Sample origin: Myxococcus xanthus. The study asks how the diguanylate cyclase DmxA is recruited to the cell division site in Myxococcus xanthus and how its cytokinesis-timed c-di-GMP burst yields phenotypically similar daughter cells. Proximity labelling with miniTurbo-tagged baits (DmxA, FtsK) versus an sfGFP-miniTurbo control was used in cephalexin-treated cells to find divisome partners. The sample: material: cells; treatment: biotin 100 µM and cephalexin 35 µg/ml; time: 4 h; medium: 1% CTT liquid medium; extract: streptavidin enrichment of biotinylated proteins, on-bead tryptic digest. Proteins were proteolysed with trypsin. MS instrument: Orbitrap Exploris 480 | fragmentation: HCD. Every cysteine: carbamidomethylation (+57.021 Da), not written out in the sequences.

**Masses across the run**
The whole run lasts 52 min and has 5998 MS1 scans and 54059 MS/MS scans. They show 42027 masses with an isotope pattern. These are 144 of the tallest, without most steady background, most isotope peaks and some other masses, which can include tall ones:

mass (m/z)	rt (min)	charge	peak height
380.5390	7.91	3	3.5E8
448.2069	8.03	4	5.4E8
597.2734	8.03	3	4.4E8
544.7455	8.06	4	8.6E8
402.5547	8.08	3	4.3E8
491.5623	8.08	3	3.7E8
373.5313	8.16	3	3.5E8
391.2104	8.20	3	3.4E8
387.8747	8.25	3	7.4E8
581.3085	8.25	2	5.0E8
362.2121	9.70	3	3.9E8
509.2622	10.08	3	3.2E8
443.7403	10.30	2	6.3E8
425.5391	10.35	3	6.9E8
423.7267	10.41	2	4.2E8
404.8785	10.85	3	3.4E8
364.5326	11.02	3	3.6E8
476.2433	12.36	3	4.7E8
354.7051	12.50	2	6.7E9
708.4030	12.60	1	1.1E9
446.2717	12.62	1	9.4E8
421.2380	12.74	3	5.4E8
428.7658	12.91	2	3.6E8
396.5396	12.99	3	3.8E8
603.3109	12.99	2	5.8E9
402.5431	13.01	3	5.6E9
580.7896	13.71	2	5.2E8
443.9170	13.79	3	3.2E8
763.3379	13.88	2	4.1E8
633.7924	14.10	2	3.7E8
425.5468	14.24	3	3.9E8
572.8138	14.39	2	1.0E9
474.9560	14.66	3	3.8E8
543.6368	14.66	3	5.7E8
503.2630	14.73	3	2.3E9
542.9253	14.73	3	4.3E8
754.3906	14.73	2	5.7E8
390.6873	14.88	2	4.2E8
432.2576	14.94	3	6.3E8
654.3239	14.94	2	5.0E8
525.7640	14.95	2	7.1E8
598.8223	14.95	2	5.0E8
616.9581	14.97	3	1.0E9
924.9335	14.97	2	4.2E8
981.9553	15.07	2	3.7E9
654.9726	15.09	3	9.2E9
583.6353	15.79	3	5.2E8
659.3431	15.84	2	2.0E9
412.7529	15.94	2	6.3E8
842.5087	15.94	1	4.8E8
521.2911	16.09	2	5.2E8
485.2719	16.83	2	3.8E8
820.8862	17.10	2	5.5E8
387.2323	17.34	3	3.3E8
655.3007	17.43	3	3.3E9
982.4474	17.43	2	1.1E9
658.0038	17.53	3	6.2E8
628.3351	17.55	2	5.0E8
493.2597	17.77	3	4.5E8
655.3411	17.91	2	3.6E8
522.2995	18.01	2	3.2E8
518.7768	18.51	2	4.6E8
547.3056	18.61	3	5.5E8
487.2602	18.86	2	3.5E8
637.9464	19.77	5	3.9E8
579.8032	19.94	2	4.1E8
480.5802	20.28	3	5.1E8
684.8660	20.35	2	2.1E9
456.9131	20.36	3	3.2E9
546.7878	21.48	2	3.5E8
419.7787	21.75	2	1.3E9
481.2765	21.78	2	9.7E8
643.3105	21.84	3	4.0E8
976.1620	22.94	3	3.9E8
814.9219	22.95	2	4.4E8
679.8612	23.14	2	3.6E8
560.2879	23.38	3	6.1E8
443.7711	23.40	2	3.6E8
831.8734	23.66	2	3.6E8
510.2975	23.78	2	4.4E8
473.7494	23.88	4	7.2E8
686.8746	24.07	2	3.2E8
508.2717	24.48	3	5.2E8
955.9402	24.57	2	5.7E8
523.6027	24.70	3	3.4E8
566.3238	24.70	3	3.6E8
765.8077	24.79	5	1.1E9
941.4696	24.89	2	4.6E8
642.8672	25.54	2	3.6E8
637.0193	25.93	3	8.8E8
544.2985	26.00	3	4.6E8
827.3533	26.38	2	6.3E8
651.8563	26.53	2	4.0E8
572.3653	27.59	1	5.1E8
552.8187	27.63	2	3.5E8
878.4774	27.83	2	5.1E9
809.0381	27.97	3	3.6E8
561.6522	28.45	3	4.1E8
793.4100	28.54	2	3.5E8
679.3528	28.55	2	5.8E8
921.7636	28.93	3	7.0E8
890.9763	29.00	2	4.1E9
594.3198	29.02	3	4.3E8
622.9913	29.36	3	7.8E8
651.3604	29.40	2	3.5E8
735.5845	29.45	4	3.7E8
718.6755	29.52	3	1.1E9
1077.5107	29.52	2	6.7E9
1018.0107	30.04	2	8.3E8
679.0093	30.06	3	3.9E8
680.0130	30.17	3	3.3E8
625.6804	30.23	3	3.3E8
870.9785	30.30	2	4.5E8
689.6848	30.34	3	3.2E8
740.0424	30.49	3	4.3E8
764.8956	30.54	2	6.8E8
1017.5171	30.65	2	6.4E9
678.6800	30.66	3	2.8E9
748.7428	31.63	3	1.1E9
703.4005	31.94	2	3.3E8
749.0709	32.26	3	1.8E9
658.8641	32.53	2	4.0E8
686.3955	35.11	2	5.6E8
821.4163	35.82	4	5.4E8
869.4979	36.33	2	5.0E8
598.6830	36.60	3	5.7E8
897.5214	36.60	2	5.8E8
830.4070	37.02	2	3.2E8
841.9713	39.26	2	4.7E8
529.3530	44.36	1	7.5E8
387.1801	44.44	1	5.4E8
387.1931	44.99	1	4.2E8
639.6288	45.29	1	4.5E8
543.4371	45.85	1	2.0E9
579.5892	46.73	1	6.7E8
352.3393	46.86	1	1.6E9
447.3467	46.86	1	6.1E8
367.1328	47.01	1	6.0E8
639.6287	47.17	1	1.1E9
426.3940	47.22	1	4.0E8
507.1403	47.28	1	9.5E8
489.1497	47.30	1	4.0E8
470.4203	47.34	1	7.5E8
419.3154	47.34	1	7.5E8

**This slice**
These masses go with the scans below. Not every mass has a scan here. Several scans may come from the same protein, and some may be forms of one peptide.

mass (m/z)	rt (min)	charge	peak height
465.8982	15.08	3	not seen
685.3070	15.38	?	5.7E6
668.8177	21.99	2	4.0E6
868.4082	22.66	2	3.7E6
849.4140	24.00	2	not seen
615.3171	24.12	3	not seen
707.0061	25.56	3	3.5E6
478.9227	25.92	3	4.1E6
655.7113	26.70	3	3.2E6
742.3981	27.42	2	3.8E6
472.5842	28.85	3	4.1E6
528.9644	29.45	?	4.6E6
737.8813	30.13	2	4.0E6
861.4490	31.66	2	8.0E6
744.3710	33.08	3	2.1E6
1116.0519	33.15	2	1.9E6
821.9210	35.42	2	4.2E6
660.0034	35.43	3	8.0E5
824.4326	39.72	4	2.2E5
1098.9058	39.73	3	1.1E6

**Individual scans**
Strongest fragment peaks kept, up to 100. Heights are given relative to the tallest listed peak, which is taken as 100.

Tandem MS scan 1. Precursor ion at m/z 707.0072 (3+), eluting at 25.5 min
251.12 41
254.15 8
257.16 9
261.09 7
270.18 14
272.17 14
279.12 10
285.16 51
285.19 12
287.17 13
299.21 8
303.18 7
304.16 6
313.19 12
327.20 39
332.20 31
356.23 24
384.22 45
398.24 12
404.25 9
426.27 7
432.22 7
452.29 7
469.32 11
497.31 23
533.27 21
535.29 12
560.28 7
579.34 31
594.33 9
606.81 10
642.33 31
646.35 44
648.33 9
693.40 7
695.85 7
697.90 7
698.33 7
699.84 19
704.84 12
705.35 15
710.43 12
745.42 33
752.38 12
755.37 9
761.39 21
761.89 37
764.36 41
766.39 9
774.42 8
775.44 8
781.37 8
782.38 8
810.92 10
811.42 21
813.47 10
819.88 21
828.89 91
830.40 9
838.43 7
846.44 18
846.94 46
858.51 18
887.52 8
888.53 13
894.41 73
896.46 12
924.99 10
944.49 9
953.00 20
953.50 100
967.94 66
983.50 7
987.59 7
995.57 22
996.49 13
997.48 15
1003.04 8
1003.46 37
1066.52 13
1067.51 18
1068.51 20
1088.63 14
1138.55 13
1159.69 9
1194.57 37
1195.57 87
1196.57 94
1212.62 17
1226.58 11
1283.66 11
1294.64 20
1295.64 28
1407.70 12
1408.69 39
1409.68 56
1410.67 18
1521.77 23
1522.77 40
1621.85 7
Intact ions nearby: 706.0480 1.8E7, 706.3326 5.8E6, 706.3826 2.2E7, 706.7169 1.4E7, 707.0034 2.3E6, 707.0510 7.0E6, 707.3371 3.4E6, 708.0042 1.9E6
Identified fragments: 304.16 y2 | 432.22 y3 | 533.27 y4 | 646.35 y5 | 745.42 y6 | 858.51 y7 | 995.57 y8 | 1212.62 y10 | 606.81 y10²⁺ | 1283.66 y11 | 642.33 y11²⁺ | 699.84 y12²⁺ | 764.36 y13²⁺ | 828.89 y14²⁺ | 894.41 y15²⁺ | 967.94 y16²⁺ | 1003.46 y17²⁺ | 332.20 b3 | 755.37 y13-H2O²⁺ | 819.88 y14-H2O²⁺
Putative peptide: IAFMEEDAGCHLVLTQER, 0.90
Source protein: Non-ribosomal peptide synthetase (MXAN_2796, Q1D8L0)
Another precursor seems to contribute: LVGGVAVINVGAATETEMKEK/3 at m/z 706.05, with 270.18 b3 | 327.20 b4 | 404.25 y3 | 426.27 b5 | 497.31 b6 | 535.29 y4 | 1066.52 y9 | 1194.57 y11

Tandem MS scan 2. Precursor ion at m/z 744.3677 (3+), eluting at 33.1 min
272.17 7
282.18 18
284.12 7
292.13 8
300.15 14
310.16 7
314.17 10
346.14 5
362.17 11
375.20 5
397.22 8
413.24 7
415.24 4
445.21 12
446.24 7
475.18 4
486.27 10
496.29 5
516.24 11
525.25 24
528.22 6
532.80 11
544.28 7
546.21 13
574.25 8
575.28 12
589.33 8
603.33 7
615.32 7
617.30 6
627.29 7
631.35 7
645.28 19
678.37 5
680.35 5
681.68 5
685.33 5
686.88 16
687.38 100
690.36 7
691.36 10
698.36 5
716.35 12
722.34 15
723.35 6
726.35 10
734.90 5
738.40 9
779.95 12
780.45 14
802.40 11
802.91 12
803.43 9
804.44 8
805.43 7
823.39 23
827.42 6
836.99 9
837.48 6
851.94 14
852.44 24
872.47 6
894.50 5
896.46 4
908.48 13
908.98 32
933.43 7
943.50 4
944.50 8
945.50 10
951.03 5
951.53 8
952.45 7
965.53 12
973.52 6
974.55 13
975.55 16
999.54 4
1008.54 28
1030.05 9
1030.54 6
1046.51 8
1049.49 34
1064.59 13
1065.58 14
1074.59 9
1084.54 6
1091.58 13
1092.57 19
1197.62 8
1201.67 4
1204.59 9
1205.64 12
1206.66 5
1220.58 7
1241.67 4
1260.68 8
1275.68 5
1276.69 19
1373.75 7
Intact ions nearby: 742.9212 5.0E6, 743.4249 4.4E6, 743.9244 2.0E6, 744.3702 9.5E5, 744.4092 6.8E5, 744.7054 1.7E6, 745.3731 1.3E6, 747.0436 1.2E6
Identified fragments: 446.24 y4 | 575.28 y5 | 722.34 y6 | 823.39 y7 | 952.45 y8 | 1049.49 y9 | 525.25 y9²⁺ | 1220.58 y11 | 516.24 y9-H2O²⁺
Putative peptide: ELPIWVTTAGNPETFEEAAR, 0.90
Source protein: Non-ribosomal peptide synthetase (MXAN_2796, Q1D8L0)

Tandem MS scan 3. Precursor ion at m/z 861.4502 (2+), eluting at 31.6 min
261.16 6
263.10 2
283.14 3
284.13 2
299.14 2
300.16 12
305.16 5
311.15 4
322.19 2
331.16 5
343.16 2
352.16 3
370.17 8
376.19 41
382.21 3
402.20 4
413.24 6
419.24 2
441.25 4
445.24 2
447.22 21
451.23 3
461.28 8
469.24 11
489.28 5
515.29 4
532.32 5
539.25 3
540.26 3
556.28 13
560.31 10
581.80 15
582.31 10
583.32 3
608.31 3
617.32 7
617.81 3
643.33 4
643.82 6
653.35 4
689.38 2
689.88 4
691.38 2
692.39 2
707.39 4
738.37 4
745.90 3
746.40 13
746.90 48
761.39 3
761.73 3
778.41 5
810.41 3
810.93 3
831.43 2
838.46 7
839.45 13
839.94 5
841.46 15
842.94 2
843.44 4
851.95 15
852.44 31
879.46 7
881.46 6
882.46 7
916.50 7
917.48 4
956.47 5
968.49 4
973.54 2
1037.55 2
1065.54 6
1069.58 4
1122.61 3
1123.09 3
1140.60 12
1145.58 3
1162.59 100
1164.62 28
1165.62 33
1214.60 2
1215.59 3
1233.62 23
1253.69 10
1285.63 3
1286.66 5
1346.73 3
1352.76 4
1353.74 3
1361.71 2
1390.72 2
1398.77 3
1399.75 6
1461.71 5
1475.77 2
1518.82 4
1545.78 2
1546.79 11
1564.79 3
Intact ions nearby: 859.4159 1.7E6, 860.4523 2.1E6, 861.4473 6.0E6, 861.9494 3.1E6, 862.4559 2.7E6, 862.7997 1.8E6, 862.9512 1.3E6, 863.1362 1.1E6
Identified fragments: 707.39 y6 | 778.41 y7 | 879.46 y8 | 1065.54 y10 | 581.80 y11²⁺ | 1233.62 y12 | 617.32 y12²⁺ | 1346.73 y13 | 1461.71 y14 | 261.16 b2 | 376.19 b3 | 489.28 b4 | 560.31 b5 | 843.44 b8 | 1162.59 b11 | 689.38 y6-H2O | 761.39 y7-NH3 | 1215.59 y12-H2O | 608.31 y12-H2O²⁺ | 461.28 a4 | 532.32 a5 | 852.44 p-H2O²⁺ | 284.13 PGE internal | 300.16 DIA internal | 447.22 FDIA internal
Putative peptide: LFDIAPGETAFSLNAR, 0.99
Source protein: Non-ribosomal peptide synthetase (MXAN_2796, Q1D8L0)
Another precursor seems to contribute: SPGGAVIAIDPWLSNPK/2 at m/z 861.46, with 299.14 b4 | 370.17 b5 | 445.24 y4 | 469.24 b6 | 841.46 y7 | 1069.58 y9 | 1140.60 y10 | 1253.69 y11 | 1352.76 y12

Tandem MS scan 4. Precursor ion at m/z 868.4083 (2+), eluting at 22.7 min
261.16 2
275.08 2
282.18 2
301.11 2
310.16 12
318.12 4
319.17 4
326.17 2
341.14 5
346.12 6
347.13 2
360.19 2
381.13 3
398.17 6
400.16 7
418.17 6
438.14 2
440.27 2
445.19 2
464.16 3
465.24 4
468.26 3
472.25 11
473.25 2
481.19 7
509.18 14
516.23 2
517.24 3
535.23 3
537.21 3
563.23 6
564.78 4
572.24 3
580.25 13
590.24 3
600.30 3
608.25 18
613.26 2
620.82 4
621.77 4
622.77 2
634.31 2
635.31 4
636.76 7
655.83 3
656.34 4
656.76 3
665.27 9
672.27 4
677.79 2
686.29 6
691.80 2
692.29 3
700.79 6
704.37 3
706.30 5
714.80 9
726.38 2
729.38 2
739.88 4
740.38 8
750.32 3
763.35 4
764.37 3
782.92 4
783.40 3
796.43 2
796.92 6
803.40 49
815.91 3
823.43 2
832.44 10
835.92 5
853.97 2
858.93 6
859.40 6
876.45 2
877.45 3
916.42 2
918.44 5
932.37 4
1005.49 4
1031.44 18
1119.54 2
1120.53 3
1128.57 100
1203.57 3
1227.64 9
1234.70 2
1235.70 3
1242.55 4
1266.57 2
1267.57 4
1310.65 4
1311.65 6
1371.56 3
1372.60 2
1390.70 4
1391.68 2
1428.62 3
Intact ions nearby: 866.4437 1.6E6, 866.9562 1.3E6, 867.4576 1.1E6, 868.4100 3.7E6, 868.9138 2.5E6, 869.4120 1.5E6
Identified fragments: 472.25 y4 | 635.31 y5 | 803.40 y7 | 918.44 y8 | 1128.57 y10 | 564.78 y10²⁺ | 1227.64 y11 | 1390.70 y12 | 346.12 b4 | 509.18 b5 | 608.25 b6 | 590.24 b6-H2O | 318.12 a4 | 481.19 a5 | 580.25 a6 | 859.40 p-H2O²⁺ | 275.08 GGC internal | 360.19 YVP internal | 438.14 GGCY internal
Putative peptide: AGGCYVPLDPAYPAER, 0.90
Source protein: Non-ribosomal peptide synthetase (MXAN_2796, Q1D8L0)

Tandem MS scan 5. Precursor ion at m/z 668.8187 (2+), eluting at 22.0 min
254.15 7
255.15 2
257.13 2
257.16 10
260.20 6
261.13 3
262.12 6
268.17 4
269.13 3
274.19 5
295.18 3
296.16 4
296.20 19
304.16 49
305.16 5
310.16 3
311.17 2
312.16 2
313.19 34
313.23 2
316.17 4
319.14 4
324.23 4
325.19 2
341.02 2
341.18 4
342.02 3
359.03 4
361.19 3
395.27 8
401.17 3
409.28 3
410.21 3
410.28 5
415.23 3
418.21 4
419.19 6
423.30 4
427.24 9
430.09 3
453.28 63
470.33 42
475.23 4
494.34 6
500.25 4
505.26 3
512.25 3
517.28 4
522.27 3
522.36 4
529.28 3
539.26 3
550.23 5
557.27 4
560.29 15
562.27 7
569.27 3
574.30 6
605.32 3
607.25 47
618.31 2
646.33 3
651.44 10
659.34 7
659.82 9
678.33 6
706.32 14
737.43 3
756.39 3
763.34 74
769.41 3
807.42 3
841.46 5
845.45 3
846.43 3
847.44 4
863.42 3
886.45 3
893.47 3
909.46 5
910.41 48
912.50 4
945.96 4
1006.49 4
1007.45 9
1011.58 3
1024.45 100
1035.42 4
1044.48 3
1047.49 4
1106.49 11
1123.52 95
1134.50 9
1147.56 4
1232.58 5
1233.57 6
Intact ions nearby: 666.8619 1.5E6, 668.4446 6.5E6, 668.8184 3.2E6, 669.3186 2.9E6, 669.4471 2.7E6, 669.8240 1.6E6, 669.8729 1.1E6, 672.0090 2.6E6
Identified fragments: 304.16 y2 | 419.19 y3 | 550.23 y4 | 607.25 y5 | 706.32 y6 | 763.34 y7 | 910.41 y8 | 1024.45 y9 | 1123.52 y10 | 562.27 y10²⁺ | 313.19 b3 | 427.24 b4 | 574.30 b5 | 401.17 y3-H2O | 1106.49 y10-NH3 | 295.18 b3-H2O | 296.16 b3-NH3 | 410.21 b4-NH3 | 557.27 b5-NH3 | 659.82 p-H2O²⁺ | 262.12 NF internal | 319.14 NFG internal | 361.19 VNF internal | 418.21 VNFG internal
Putative peptide: NVVNFGVGMDER, 0.99
Source protein: Non-ribosomal peptide synthetase (MXAN_2796, Q1D8L0)

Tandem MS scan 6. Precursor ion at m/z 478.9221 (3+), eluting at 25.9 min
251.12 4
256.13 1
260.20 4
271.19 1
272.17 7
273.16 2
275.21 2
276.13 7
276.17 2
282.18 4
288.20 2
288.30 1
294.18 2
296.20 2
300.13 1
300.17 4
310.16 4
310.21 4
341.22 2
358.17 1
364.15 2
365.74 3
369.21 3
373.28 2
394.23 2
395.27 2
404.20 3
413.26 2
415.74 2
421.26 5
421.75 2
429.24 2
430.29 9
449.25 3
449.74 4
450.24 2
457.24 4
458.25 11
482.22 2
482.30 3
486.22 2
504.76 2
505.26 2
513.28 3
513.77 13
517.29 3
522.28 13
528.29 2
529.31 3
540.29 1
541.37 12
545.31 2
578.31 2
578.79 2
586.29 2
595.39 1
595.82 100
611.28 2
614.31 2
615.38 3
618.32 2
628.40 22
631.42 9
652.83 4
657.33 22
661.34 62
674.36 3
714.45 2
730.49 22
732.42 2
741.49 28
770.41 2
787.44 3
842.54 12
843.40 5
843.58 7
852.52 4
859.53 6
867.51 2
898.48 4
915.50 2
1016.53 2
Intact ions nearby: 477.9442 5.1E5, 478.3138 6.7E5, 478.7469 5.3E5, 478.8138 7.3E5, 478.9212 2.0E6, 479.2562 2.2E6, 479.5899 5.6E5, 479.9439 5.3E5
Identified fragments: 430.29 y3 | 545.31 y4 | 273.16 y4²⁺ | 674.36 y5 | 787.44 y6 | 394.23 y6²⁺ | 915.50 y7 | 458.25 y7²⁺ | 522.28 y8²⁺ | 595.82 y9²⁺ | 661.34 y10²⁺ | 413.26 y3-NH3 | 528.29 y4-NH3 | 657.33 y5-NH3 | 770.41 y6-NH3 | 898.48 y7-NH3 | 449.25 y7-H2O²⁺ | 449.74 y7-NH3²⁺ | 513.28 y8-H2O²⁺ | 513.77 y8-NH3²⁺ | 652.83 y10-NH3²⁺ | 276.13 FQ internal | 404.20 FQQ internal | 486.22 QIED internal
Putative peptide: IMFQQIEDVRR, 0.99
Source protein: Non-ribosomal peptide synthetase (MXAN_2796, Q1D8L0)

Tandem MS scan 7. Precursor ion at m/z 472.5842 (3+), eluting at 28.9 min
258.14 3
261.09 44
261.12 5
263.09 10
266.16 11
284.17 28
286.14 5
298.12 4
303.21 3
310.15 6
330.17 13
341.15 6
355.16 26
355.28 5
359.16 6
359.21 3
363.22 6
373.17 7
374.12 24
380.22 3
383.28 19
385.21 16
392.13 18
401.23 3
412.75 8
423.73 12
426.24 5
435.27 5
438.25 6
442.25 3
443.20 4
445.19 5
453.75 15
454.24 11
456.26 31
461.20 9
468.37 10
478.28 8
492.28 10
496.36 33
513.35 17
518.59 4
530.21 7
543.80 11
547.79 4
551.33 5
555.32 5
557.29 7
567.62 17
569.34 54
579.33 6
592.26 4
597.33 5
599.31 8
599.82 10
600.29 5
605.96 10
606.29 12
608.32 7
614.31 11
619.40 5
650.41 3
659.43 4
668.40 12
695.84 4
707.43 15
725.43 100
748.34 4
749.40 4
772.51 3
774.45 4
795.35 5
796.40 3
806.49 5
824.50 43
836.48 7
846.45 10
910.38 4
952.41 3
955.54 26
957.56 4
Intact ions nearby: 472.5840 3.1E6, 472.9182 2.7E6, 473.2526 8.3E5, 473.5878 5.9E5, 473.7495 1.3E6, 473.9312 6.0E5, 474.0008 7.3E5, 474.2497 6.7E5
Identified fragments: 284.17 y2 | 385.21 y3 | 456.26 y4 | 569.34 y5 | 668.40 y6 | 725.43 y7 | 363.22 y7²⁺ | 824.50 y8 | 412.75 y8²⁺ | 955.54 y9 | 478.28 y9²⁺ | 543.80 y10²⁺ | 608.32 y11²⁺ | 330.17 b3 | 461.20 b4 | 592.26 b5 | 748.34 b7 | 266.16 y2-H2O | 438.25 y4-H2O | 551.33 y5-H2O | 650.41 y6-H2O | 707.43 y7-H2O | 806.49 y8-H2O | 599.31 y11-H2O²⁺ | 443.20 b4-H2O | 261.09 EM internal | 263.09 MM internal | 310.15 ATH internal | 374.12 EMM-H2O internal | 392.13 EMM internal | 599.82 y11-H2O²⁺ isotope
Putative peptide: SLEMMVGVLATHK, 0.99
Source protein: Non-ribosomal peptide synthetase (MXAN_2796, Q1D8L0)

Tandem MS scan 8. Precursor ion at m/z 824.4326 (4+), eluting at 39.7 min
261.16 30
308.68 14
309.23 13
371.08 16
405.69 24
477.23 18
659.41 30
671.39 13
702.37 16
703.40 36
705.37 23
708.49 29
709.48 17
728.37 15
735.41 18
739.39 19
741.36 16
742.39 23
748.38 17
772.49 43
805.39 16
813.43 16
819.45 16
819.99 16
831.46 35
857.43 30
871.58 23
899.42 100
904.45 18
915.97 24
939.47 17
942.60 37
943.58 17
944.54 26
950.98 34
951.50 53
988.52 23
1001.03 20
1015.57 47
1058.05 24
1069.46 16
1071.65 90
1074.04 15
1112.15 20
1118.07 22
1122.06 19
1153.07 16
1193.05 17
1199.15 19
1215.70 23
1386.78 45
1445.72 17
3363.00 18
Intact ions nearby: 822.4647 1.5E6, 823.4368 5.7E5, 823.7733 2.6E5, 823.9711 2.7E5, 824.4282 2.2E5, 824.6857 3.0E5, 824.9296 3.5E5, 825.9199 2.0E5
Identified fragments: 703.40 y7 | 831.46 y8 | 944.54 y9 | 1015.57 y10 | 1215.70 y12 | 741.36 b7 | 899.42 b9 | 813.43 y8-H2O | 405.69 b8-H2O²⁺
Putative peptide: RAEPASESAPGTVLDIEGDALTVALQGGDLTLK, 0.60; or other, 0.40
Source protein: Non-ribosomal peptide synthetase (MXAN_2796, Q1D8L0), if the peptide is right

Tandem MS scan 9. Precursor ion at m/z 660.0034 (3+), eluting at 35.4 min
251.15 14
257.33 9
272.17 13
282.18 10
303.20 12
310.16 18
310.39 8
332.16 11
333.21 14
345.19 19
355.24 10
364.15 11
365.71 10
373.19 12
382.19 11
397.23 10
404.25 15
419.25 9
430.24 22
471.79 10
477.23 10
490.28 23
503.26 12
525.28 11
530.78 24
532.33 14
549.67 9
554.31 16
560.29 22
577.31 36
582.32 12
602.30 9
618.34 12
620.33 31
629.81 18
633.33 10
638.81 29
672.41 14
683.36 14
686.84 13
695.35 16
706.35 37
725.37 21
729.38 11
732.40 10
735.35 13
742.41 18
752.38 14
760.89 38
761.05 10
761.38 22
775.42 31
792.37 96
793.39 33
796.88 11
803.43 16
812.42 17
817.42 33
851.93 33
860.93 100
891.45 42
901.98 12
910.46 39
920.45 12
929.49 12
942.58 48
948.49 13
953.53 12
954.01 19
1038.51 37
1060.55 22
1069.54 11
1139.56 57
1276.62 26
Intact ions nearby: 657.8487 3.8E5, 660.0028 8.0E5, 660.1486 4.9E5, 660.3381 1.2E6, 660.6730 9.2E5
Identified fragments: 333.21 y3 | 404.25 y4 | 620.33 y6 | 735.35 y7 | 792.37 y8 | 891.45 y9 | 1038.51 y10 | 1139.56 y11 | 1276.62 y12 | 638.81 y12²⁺ | 695.35 y13²⁺ | 817.42 y15²⁺ | 860.93 y16²⁺ | 910.46 y17²⁺ | 629.81 y12-H2O²⁺ | 686.84 y13-NH3²⁺ | 851.93 y16-H2O²⁺ | 1069.54 b10-H2O | 251.15 LH internal | 332.16 SLM internal | 382.19 MLH internal
Putative peptide: GTVSLMLHTFVGDSEASVK, 0.99
Source protein: Non-ribosomal peptide synthetase (MXAN_2796, Q1D8L0)

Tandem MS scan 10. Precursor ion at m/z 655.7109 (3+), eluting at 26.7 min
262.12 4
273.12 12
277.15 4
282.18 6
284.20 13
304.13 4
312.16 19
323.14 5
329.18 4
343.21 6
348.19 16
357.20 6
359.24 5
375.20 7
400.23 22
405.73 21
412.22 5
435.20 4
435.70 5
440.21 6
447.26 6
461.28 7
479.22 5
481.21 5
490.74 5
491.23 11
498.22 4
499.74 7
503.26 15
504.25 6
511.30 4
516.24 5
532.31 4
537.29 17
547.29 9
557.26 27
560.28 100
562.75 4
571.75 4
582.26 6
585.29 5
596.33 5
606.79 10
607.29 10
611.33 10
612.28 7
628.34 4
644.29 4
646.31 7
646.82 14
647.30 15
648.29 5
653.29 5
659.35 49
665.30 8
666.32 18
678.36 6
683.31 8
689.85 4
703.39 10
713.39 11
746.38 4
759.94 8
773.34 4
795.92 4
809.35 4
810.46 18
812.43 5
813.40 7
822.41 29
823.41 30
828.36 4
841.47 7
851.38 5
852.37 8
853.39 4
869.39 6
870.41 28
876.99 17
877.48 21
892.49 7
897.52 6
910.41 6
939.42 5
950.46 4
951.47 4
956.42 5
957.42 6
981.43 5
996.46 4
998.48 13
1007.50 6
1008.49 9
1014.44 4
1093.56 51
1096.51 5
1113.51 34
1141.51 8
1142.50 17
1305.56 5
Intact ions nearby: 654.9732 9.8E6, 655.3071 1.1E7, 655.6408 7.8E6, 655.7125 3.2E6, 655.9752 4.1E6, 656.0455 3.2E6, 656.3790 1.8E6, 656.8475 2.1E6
Identified fragments: 359.24 y3 | 713.39 y7 | 357.20 y7²⁺ | 405.73 y8²⁺ | 1093.56 y11 | 547.29 y11²⁺ | 611.33 y12²⁺ | 703.39 y14²⁺ | 759.94 y15²⁺ | 841.47 y16²⁺ | 876.99 y17²⁺ | 284.20 b3 | 447.26 b4 | 348.19 y7-H2O²⁺ | 877.48 y17²⁺ isotope
Putative peptide: LVAYLIAKPGEPPAADALR, 0.99
Source protein: Non-ribosomal peptide synthetase (MXAN_2796, Q1D8L0)
Another precursor seems to contribute: NAHSATTWSGQYVGGAEAR/3 at m/z 654.97, with 323.14 b3 | 481.21 b5 | 503.26 y5 | 560.28 y6 | 659.35 y7 | 822.41 y8 | 869.39 b8 | 956.42 b9 | 1141.51 b11

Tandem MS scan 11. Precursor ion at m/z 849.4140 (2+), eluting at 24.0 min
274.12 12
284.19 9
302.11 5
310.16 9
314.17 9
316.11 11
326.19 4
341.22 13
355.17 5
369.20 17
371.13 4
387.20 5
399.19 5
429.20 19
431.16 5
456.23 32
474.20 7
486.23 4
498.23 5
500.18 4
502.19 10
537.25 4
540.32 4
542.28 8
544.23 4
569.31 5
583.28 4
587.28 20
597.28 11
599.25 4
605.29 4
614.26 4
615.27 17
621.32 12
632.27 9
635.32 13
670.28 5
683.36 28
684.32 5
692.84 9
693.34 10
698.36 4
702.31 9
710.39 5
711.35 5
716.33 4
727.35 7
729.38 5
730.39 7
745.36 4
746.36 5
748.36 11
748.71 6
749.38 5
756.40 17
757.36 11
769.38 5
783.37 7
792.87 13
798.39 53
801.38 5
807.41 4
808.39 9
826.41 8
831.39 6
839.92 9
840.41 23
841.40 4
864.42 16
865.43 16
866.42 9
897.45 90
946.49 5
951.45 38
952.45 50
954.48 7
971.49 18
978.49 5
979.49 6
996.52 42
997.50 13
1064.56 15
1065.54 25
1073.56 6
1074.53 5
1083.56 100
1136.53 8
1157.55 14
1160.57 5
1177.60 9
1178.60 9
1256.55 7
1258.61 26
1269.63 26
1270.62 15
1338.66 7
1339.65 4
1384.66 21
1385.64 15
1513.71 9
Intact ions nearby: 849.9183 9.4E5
Identified fragments: 369.20 y3 | 456.23 y4 | 569.31 y5 | 683.36 y6 | 798.39 y7 | 897.45 y8 | 996.52 y9 | 1083.56 y10 | 542.28 y10²⁺ | 1269.63 y11 | 635.32 y11²⁺ | 1384.66 y12 | 692.84 y12²⁺ | 1513.71 y13 | 757.36 y13²⁺ | 792.87 y14²⁺ | 314.17 b3 | 429.20 b4 | 615.27 b5 | 702.31 b6 | 801.38 b7 | 979.49 y9-NH3 | 1065.54 y10-H2O | 684.32 y12-NH3²⁺ | 748.36 y13-H2O²⁺ | 783.37 b7-H2O | 587.28 a5 | 840.41 p-H2O²⁺ | 274.12 WS internal | 302.11 DW internal | 316.11 AED internal | 431.16 EDW internal | 502.19 AEDW internal | 693.34 y12²⁺ isotope
Putative peptide: IAEDWSVVDNISHGR, 0.99
Source protein: Non-ribosomal peptide synthetase (MXAN_2796, Q1D8L0)

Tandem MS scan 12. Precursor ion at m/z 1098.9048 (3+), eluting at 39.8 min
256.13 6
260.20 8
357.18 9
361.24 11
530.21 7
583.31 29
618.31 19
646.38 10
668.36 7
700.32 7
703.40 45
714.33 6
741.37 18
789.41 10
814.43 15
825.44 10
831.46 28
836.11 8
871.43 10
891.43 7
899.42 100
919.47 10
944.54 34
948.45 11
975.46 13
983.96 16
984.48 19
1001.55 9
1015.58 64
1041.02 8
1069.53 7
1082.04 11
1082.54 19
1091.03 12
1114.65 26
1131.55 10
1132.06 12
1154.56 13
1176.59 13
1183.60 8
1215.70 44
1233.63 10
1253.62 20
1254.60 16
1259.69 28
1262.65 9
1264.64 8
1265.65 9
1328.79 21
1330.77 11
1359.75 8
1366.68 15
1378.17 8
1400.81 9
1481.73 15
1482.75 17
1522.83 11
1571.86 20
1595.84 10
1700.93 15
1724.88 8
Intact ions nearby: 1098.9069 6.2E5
Identified fragments: 260.20 y2 | 361.24 y3 | 646.38 y6 | 703.40 y7 | 831.46 y8 | 944.54 y9 | 1015.58 y10 | 1114.65 y11 | 1215.70 y12 | 1328.79 y13 | 1571.86 y16 | 1700.93 y17 | 357.18 b3 | 741.37 b7 | 899.42 b9 | 1154.56 b12 | 1253.62 b13 | 1366.68 b14 | 1481.73 b15 | 948.45 b19²⁺ | 983.96 b20²⁺ | 1091.03 b22²⁺ | 814.43 y8-NH3 | 618.31 b13-H2O²⁺ | 789.41 b16-NH3²⁺ | 975.46 b20-NH3²⁺ | 1082.04 b22-H2O²⁺ | 1082.54 b22-NH3²⁺ | 1131.55 b23-H2O²⁺ | 1132.06 b23-NH3²⁺ | 256.13 PAS internal | 583.31 PGTVLD internal
Putative peptide: RAEPASESAPGTVLDIEGDALTVALQGGDLTLK, 0.99
Source protein: Non-ribosomal peptide synthetase (MXAN_2796, Q1D8L0)

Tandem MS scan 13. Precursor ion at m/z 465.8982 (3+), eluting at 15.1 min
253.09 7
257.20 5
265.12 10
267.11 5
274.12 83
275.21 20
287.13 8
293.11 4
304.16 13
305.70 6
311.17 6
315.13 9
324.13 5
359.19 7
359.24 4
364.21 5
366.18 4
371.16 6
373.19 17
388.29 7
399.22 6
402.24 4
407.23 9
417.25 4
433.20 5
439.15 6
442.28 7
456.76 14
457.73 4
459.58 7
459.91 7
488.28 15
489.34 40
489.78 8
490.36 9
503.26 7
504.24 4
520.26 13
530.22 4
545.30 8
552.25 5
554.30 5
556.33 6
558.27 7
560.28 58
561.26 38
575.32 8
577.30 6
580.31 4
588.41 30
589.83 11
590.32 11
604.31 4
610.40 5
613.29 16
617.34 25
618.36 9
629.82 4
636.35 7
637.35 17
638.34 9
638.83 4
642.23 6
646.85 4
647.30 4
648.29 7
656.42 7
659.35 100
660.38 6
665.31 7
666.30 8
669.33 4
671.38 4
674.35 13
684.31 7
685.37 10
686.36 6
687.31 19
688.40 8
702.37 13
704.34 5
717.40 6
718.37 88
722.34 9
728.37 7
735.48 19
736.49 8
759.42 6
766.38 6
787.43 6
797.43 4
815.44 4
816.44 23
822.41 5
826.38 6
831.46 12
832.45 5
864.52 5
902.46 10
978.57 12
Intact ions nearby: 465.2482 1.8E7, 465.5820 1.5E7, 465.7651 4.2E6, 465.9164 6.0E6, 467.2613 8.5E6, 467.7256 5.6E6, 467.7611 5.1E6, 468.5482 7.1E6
Identified fragments: 304.16 y2 | 433.20 y3 | 504.24 y4 | 561.26 y5 | 674.35 y6 | 787.43 y7 | 902.46 y8 | 520.26 y9²⁺ | 613.29 y11²⁺ | 722.34 b7 | 287.13 y2-NH3 | 704.34 b7-H2O
Putative peptide: AVGEHDLLGAEER, 0.90
Source protein: Non-ribosomal peptide synthetase (MXAN_2796, Q1D8L0)
Another precursor seems to contribute: TNAENEFVTIKK/3 at m/z 465.25, with 275.21 y2 | 388.29 y3 | 530.22 b5 | 588.41 y5 | 735.48 y6 | 864.52 y7 | 978.57 y8

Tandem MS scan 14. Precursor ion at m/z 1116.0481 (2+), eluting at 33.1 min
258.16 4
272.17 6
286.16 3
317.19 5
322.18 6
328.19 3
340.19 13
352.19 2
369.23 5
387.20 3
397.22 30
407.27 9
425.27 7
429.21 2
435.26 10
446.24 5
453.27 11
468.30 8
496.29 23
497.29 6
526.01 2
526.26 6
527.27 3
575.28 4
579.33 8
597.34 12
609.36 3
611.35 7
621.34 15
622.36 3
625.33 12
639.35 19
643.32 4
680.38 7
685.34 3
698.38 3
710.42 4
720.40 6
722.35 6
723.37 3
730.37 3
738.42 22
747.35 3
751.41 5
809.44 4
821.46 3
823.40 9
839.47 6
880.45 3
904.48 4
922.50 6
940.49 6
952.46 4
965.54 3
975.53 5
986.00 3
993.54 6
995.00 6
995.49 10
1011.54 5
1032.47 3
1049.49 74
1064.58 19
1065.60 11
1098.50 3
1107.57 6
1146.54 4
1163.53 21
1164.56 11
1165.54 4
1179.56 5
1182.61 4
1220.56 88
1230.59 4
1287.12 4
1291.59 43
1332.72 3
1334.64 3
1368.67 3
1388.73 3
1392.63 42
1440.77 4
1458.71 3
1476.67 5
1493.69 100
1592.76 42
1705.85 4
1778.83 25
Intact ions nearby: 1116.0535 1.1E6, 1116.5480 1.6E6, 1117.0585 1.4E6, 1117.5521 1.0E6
The same neutral mass as scan 2, in a different charge state and at about the same time. The peaks in common include that scan's y4, y5, y6, y7, y9 and y11.
Identified fragments: 317.19 y3 | 446.24 y4 | 575.28 y5 | 722.35 y6 | 823.40 y7 | 1049.49 y9 | 1163.53 y10 | 1220.56 y11 | 1291.59 y12 | 1392.63 y13 | 1493.69 y14 | 747.35 y14²⁺ | 1592.76 y15 | 1778.83 y16 | 995.00 y18²⁺ | 340.19 b3 | 453.27 b4 | 639.35 b5 | 738.42 b6 | 839.47 b7 | 1011.54 b9 | 1182.61 b11 | 429.21 y4-NH3 | 1032.47 y9-NH3 | 1476.67 y14-NH3 | 322.18 b3-H2O | 435.26 b4-H2O | 621.34 b5-H2O | 720.40 b6-H2O | 821.46 b7-H2O | 922.50 b8-H2O | 993.54 b9-H2O | 425.27 a4 | 611.35 a5 | 710.42 a6 | 258.16 WV-CO internal | 286.16 WV internal | 387.20 WVT internal | 397.22 PIW internal | 496.29 PIWV internal | 597.34 PIWVT internal | 698.38 PIWVTT internal | 995.49 y18²⁺ isotope
Putative peptide: ELPIWVTTAGNPETFEEAAR, 0.99
Source protein: Non-ribosomal peptide synthetase (MXAN_2796, Q1D8L0)

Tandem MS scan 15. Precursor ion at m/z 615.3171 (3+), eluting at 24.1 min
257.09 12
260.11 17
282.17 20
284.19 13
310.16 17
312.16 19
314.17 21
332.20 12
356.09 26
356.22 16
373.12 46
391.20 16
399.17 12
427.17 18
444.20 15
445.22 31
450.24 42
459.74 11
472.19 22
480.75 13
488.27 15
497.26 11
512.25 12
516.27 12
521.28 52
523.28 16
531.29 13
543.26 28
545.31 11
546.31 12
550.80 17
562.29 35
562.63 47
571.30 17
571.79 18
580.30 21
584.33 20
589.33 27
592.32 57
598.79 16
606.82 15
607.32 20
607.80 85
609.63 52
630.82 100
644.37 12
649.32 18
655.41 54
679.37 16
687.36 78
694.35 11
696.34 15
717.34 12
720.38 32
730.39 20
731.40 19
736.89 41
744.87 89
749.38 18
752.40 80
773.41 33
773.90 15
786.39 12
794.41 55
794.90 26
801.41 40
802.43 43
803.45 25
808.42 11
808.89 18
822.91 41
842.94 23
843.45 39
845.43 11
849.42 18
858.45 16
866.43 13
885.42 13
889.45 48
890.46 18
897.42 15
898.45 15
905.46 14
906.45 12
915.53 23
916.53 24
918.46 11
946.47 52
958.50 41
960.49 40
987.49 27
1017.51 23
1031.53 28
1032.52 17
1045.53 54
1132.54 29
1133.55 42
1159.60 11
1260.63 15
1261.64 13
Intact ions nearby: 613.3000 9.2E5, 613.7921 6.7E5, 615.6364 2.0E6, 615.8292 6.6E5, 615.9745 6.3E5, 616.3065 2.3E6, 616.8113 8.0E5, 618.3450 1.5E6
Identified fragments: 450.24 y4 | 521.28 y5 | 592.32 y6 | 720.38 y7 | 849.42 y8 | 946.47 y9 | 1017.51 y10 | 1132.54 y11 | 1260.63 y12 | 630.82 y12²⁺ | 696.34 y13²⁺ | 744.87 y14²⁺ | 801.41 y15²⁺ | 356.22 b3 | 543.26 PMKDA internal
Putative peptide: IELPMKDAPEQAAGAFR, 0.99
Source protein: Non-ribosomal peptide synthetase (MXAN_2796, Q1D8L0)

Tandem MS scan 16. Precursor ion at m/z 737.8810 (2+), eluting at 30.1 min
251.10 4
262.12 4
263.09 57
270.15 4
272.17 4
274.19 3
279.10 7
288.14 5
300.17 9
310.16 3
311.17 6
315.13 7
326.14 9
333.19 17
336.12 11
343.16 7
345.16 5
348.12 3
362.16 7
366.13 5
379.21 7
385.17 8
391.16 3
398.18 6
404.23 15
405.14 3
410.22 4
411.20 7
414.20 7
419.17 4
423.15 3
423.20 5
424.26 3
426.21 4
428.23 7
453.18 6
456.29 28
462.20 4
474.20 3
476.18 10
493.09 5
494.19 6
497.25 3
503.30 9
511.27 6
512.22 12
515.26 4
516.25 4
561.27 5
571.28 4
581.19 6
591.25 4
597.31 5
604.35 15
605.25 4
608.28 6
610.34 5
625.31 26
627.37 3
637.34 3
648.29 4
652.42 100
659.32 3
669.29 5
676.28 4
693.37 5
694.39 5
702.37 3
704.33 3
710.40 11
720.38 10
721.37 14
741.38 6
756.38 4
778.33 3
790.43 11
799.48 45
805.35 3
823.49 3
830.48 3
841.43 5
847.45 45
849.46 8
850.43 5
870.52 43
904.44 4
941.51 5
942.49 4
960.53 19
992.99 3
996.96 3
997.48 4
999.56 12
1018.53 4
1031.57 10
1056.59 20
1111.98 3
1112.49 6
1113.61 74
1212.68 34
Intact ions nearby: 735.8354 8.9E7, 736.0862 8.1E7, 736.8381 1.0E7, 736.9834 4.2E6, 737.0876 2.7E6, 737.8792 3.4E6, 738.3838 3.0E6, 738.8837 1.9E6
Identified fragments: 456.29 y4 | 652.42 y6 | 799.48 y7 | 870.52 y8 | 999.56 y9 | 1056.59 y10 | 1113.61 y11 | 1212.68 y12 | 263.09 b2 | 362.16 b3 | 605.25 b6 | 676.28 b7 | 805.35 b8-H2O | 288.14 MVG internal | 315.13 GGEA internal | 343.16 VGGE internal | 345.16 MVGG internal
Putative peptide: MMVGGEAFPVPLAR, 0.99
Source protein: Non-ribosomal peptide synthetase (MXAN_2796, Q1D8L0)

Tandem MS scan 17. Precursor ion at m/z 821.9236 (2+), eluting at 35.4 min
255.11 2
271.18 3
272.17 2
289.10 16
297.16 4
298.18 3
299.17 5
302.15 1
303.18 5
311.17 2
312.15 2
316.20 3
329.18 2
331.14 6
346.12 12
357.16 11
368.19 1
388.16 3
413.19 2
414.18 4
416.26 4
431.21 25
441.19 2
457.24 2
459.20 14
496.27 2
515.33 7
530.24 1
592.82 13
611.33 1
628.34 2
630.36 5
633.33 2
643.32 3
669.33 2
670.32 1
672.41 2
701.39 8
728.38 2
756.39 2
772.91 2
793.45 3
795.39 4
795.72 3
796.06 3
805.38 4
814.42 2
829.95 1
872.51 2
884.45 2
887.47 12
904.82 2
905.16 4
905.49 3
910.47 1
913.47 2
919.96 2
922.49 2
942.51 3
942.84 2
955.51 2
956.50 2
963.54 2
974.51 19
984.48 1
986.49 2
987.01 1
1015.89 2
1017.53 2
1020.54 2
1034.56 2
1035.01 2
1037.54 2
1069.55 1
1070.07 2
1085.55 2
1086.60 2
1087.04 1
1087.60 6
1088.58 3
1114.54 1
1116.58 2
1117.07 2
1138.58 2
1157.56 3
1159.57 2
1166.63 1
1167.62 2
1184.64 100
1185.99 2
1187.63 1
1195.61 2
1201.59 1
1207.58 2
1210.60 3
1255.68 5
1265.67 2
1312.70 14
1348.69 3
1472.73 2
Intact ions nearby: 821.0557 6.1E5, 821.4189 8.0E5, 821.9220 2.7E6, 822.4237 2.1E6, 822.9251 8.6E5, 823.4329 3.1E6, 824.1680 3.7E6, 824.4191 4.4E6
Identified fragments: 303.18 y3 | 416.26 y4 | 515.33 y5 | 630.36 y6 | 701.39 y7 | 887.47 y8 | 974.51 y9 | 1087.60 y10 | 1184.64 y11 | 592.82 y11²⁺ | 1255.68 y12 | 628.34 y12²⁺ | 1312.70 y13 | 1472.73 y14 | 331.14 b3 | 388.16 b4 | 459.20 b5 | 669.33 b7 | 956.50 y9-H2O | 1166.63 y11-H2O | 1167.62 y11-NH3 | 441.19 b5-H2O | 431.21 a5 | 289.10 CGA internal | 298.18 PLS internal | 670.32 PLSWAD internal
Putative peptide: GLCGAPLSWADVLGAR, 0.99
Source protein: Non-ribosomal peptide synthetase (MXAN_2796, Q1D8L0)

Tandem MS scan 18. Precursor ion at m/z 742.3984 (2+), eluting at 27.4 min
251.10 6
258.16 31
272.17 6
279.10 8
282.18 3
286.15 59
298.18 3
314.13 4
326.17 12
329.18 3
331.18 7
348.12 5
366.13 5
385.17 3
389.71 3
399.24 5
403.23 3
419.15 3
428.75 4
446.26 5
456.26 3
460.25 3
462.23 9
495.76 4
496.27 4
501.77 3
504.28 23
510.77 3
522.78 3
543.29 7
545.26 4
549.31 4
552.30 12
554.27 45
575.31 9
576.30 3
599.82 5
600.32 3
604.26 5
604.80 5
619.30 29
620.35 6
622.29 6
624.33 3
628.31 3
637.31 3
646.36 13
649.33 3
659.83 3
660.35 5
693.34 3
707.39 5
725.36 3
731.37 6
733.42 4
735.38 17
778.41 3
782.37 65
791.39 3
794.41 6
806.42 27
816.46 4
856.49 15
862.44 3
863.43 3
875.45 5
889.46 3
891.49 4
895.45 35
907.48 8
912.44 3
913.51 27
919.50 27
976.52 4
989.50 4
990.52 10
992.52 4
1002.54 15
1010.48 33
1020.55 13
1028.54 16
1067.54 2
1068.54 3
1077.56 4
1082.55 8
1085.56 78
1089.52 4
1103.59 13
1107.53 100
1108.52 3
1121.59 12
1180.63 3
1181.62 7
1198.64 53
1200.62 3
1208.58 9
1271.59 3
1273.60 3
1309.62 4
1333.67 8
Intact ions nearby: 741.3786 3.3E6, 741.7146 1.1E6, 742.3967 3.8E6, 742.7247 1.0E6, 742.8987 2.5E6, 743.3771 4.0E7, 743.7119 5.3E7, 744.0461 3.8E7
Identified fragments: 462.23 y4 | 575.31 y5 | 646.36 y6 | 856.49 y8 | 428.75 y8²⁺ | 913.51 y9 | 1028.54 y10 | 1085.56 y11 | 543.29 y11²⁺ | 1198.64 y12 | 599.82 y12²⁺ | 286.15 b2 | 399.24 b3 | 456.26 b4 | 628.31 b6 | 725.36 b7 | 1067.54 y11-H2O | 1068.54 y11-NH3 | 1180.63 y12-H2O | 1181.62 y12-NH3 | 554.27 b5-NH3 | 258.16 a2 | 600.32 a6 | 282.18 PIA internal
Putative peptide: VWLGN(deam)GPIAISEAR, 0.99
Source protein: Non-ribosomal peptide synthetase (MXAN_2796, Q1D8L0)

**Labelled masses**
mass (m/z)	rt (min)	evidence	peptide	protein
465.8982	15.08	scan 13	AVGEHDLLGAEER	Non-ribosomal peptide synthetase (Q1D8L0)
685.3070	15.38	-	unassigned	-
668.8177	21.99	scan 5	NVVNFGVGMDER	Non-ribosomal peptide synthetase (Q1D8L0)
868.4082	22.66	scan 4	AGGCYVPLDPAYPAER	Non-ribosomal peptide synthetase (Q1D8L0)
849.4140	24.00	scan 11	IAEDWSVVDNISHGR	Non-ribosomal peptide synthetase (Q1D8L0)
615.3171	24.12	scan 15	IELPMKDAPEQAAGAFR	Non-ribosomal peptide synthetase (Q1D8L0)
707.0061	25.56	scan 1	IAFMEEDAGCHLVLTQER	Non-ribosomal peptide synthetase (Q1D8L0)
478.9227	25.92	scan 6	IMFQQIEDVRR	Non-ribosomal peptide synthetase (Q1D8L0)
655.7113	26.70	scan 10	LVAYLIAKPGEPPAADALR	Non-ribosomal peptide synthetase (Q1D8L0)
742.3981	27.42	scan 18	VWLGN(deam)GPIAISEAR	Non-ribosomal peptide synthetase (Q1D8L0)
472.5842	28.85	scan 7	SLEMMVGVLATHK	Non-ribosomal peptide synthetase (Q1D8L0)
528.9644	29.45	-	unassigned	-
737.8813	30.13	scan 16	MMVGGEAFPVPLAR	Non-ribosomal peptide synthetase (Q1D8L0)
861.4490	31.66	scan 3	LFDIAPGETAFSLNAR	Non-ribosomal peptide synthetase (Q1D8L0)
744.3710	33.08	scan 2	ELPIWVTTAGNPETFEEAAR	Non-ribosomal peptide synthetase (Q1D8L0)
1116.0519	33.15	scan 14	ELPIWVTTAGNPETFEEAAR	Non-ribosomal peptide synthetase (Q1D8L0)
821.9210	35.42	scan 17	GLCGAPLSWADVLGAR	Non-ribosomal peptide synthetase (Q1D8L0)
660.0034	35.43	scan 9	GTVSLMLHTFVGDSEASVK	Non-ribosomal peptide synthetase (Q1D8L0)
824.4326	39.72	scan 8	RAEPASESAPGTVLDIEGDALTVALQGGDLTLK (uncertain)	Non-ribosomal peptide synthetase (Q1D8L0), if the peptide is right
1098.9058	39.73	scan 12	RAEPASESAPGTVLDIEGDALTVALQGGDLTLK	Non-ribosomal peptide synthetase (Q1D8L0)

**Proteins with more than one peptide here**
- Scans 1, 2, 3, 4, 5, 6, 7, 9, 10, 11, 12, 13, 14, 15, 16, 17 and 18: 16 peptides of Non-ribosomal peptide synthetase (MXAN_2796, Q1D8L0). These scans cover residues 143-158, 234-280, 284-299, 425-441, 540-552, 629-675, 735-746, 884-898, 925-935, 964-983, 1020-1038, 1208-1221 and 1384-1402 of its 1555 residues. Scan 8 may belong here too.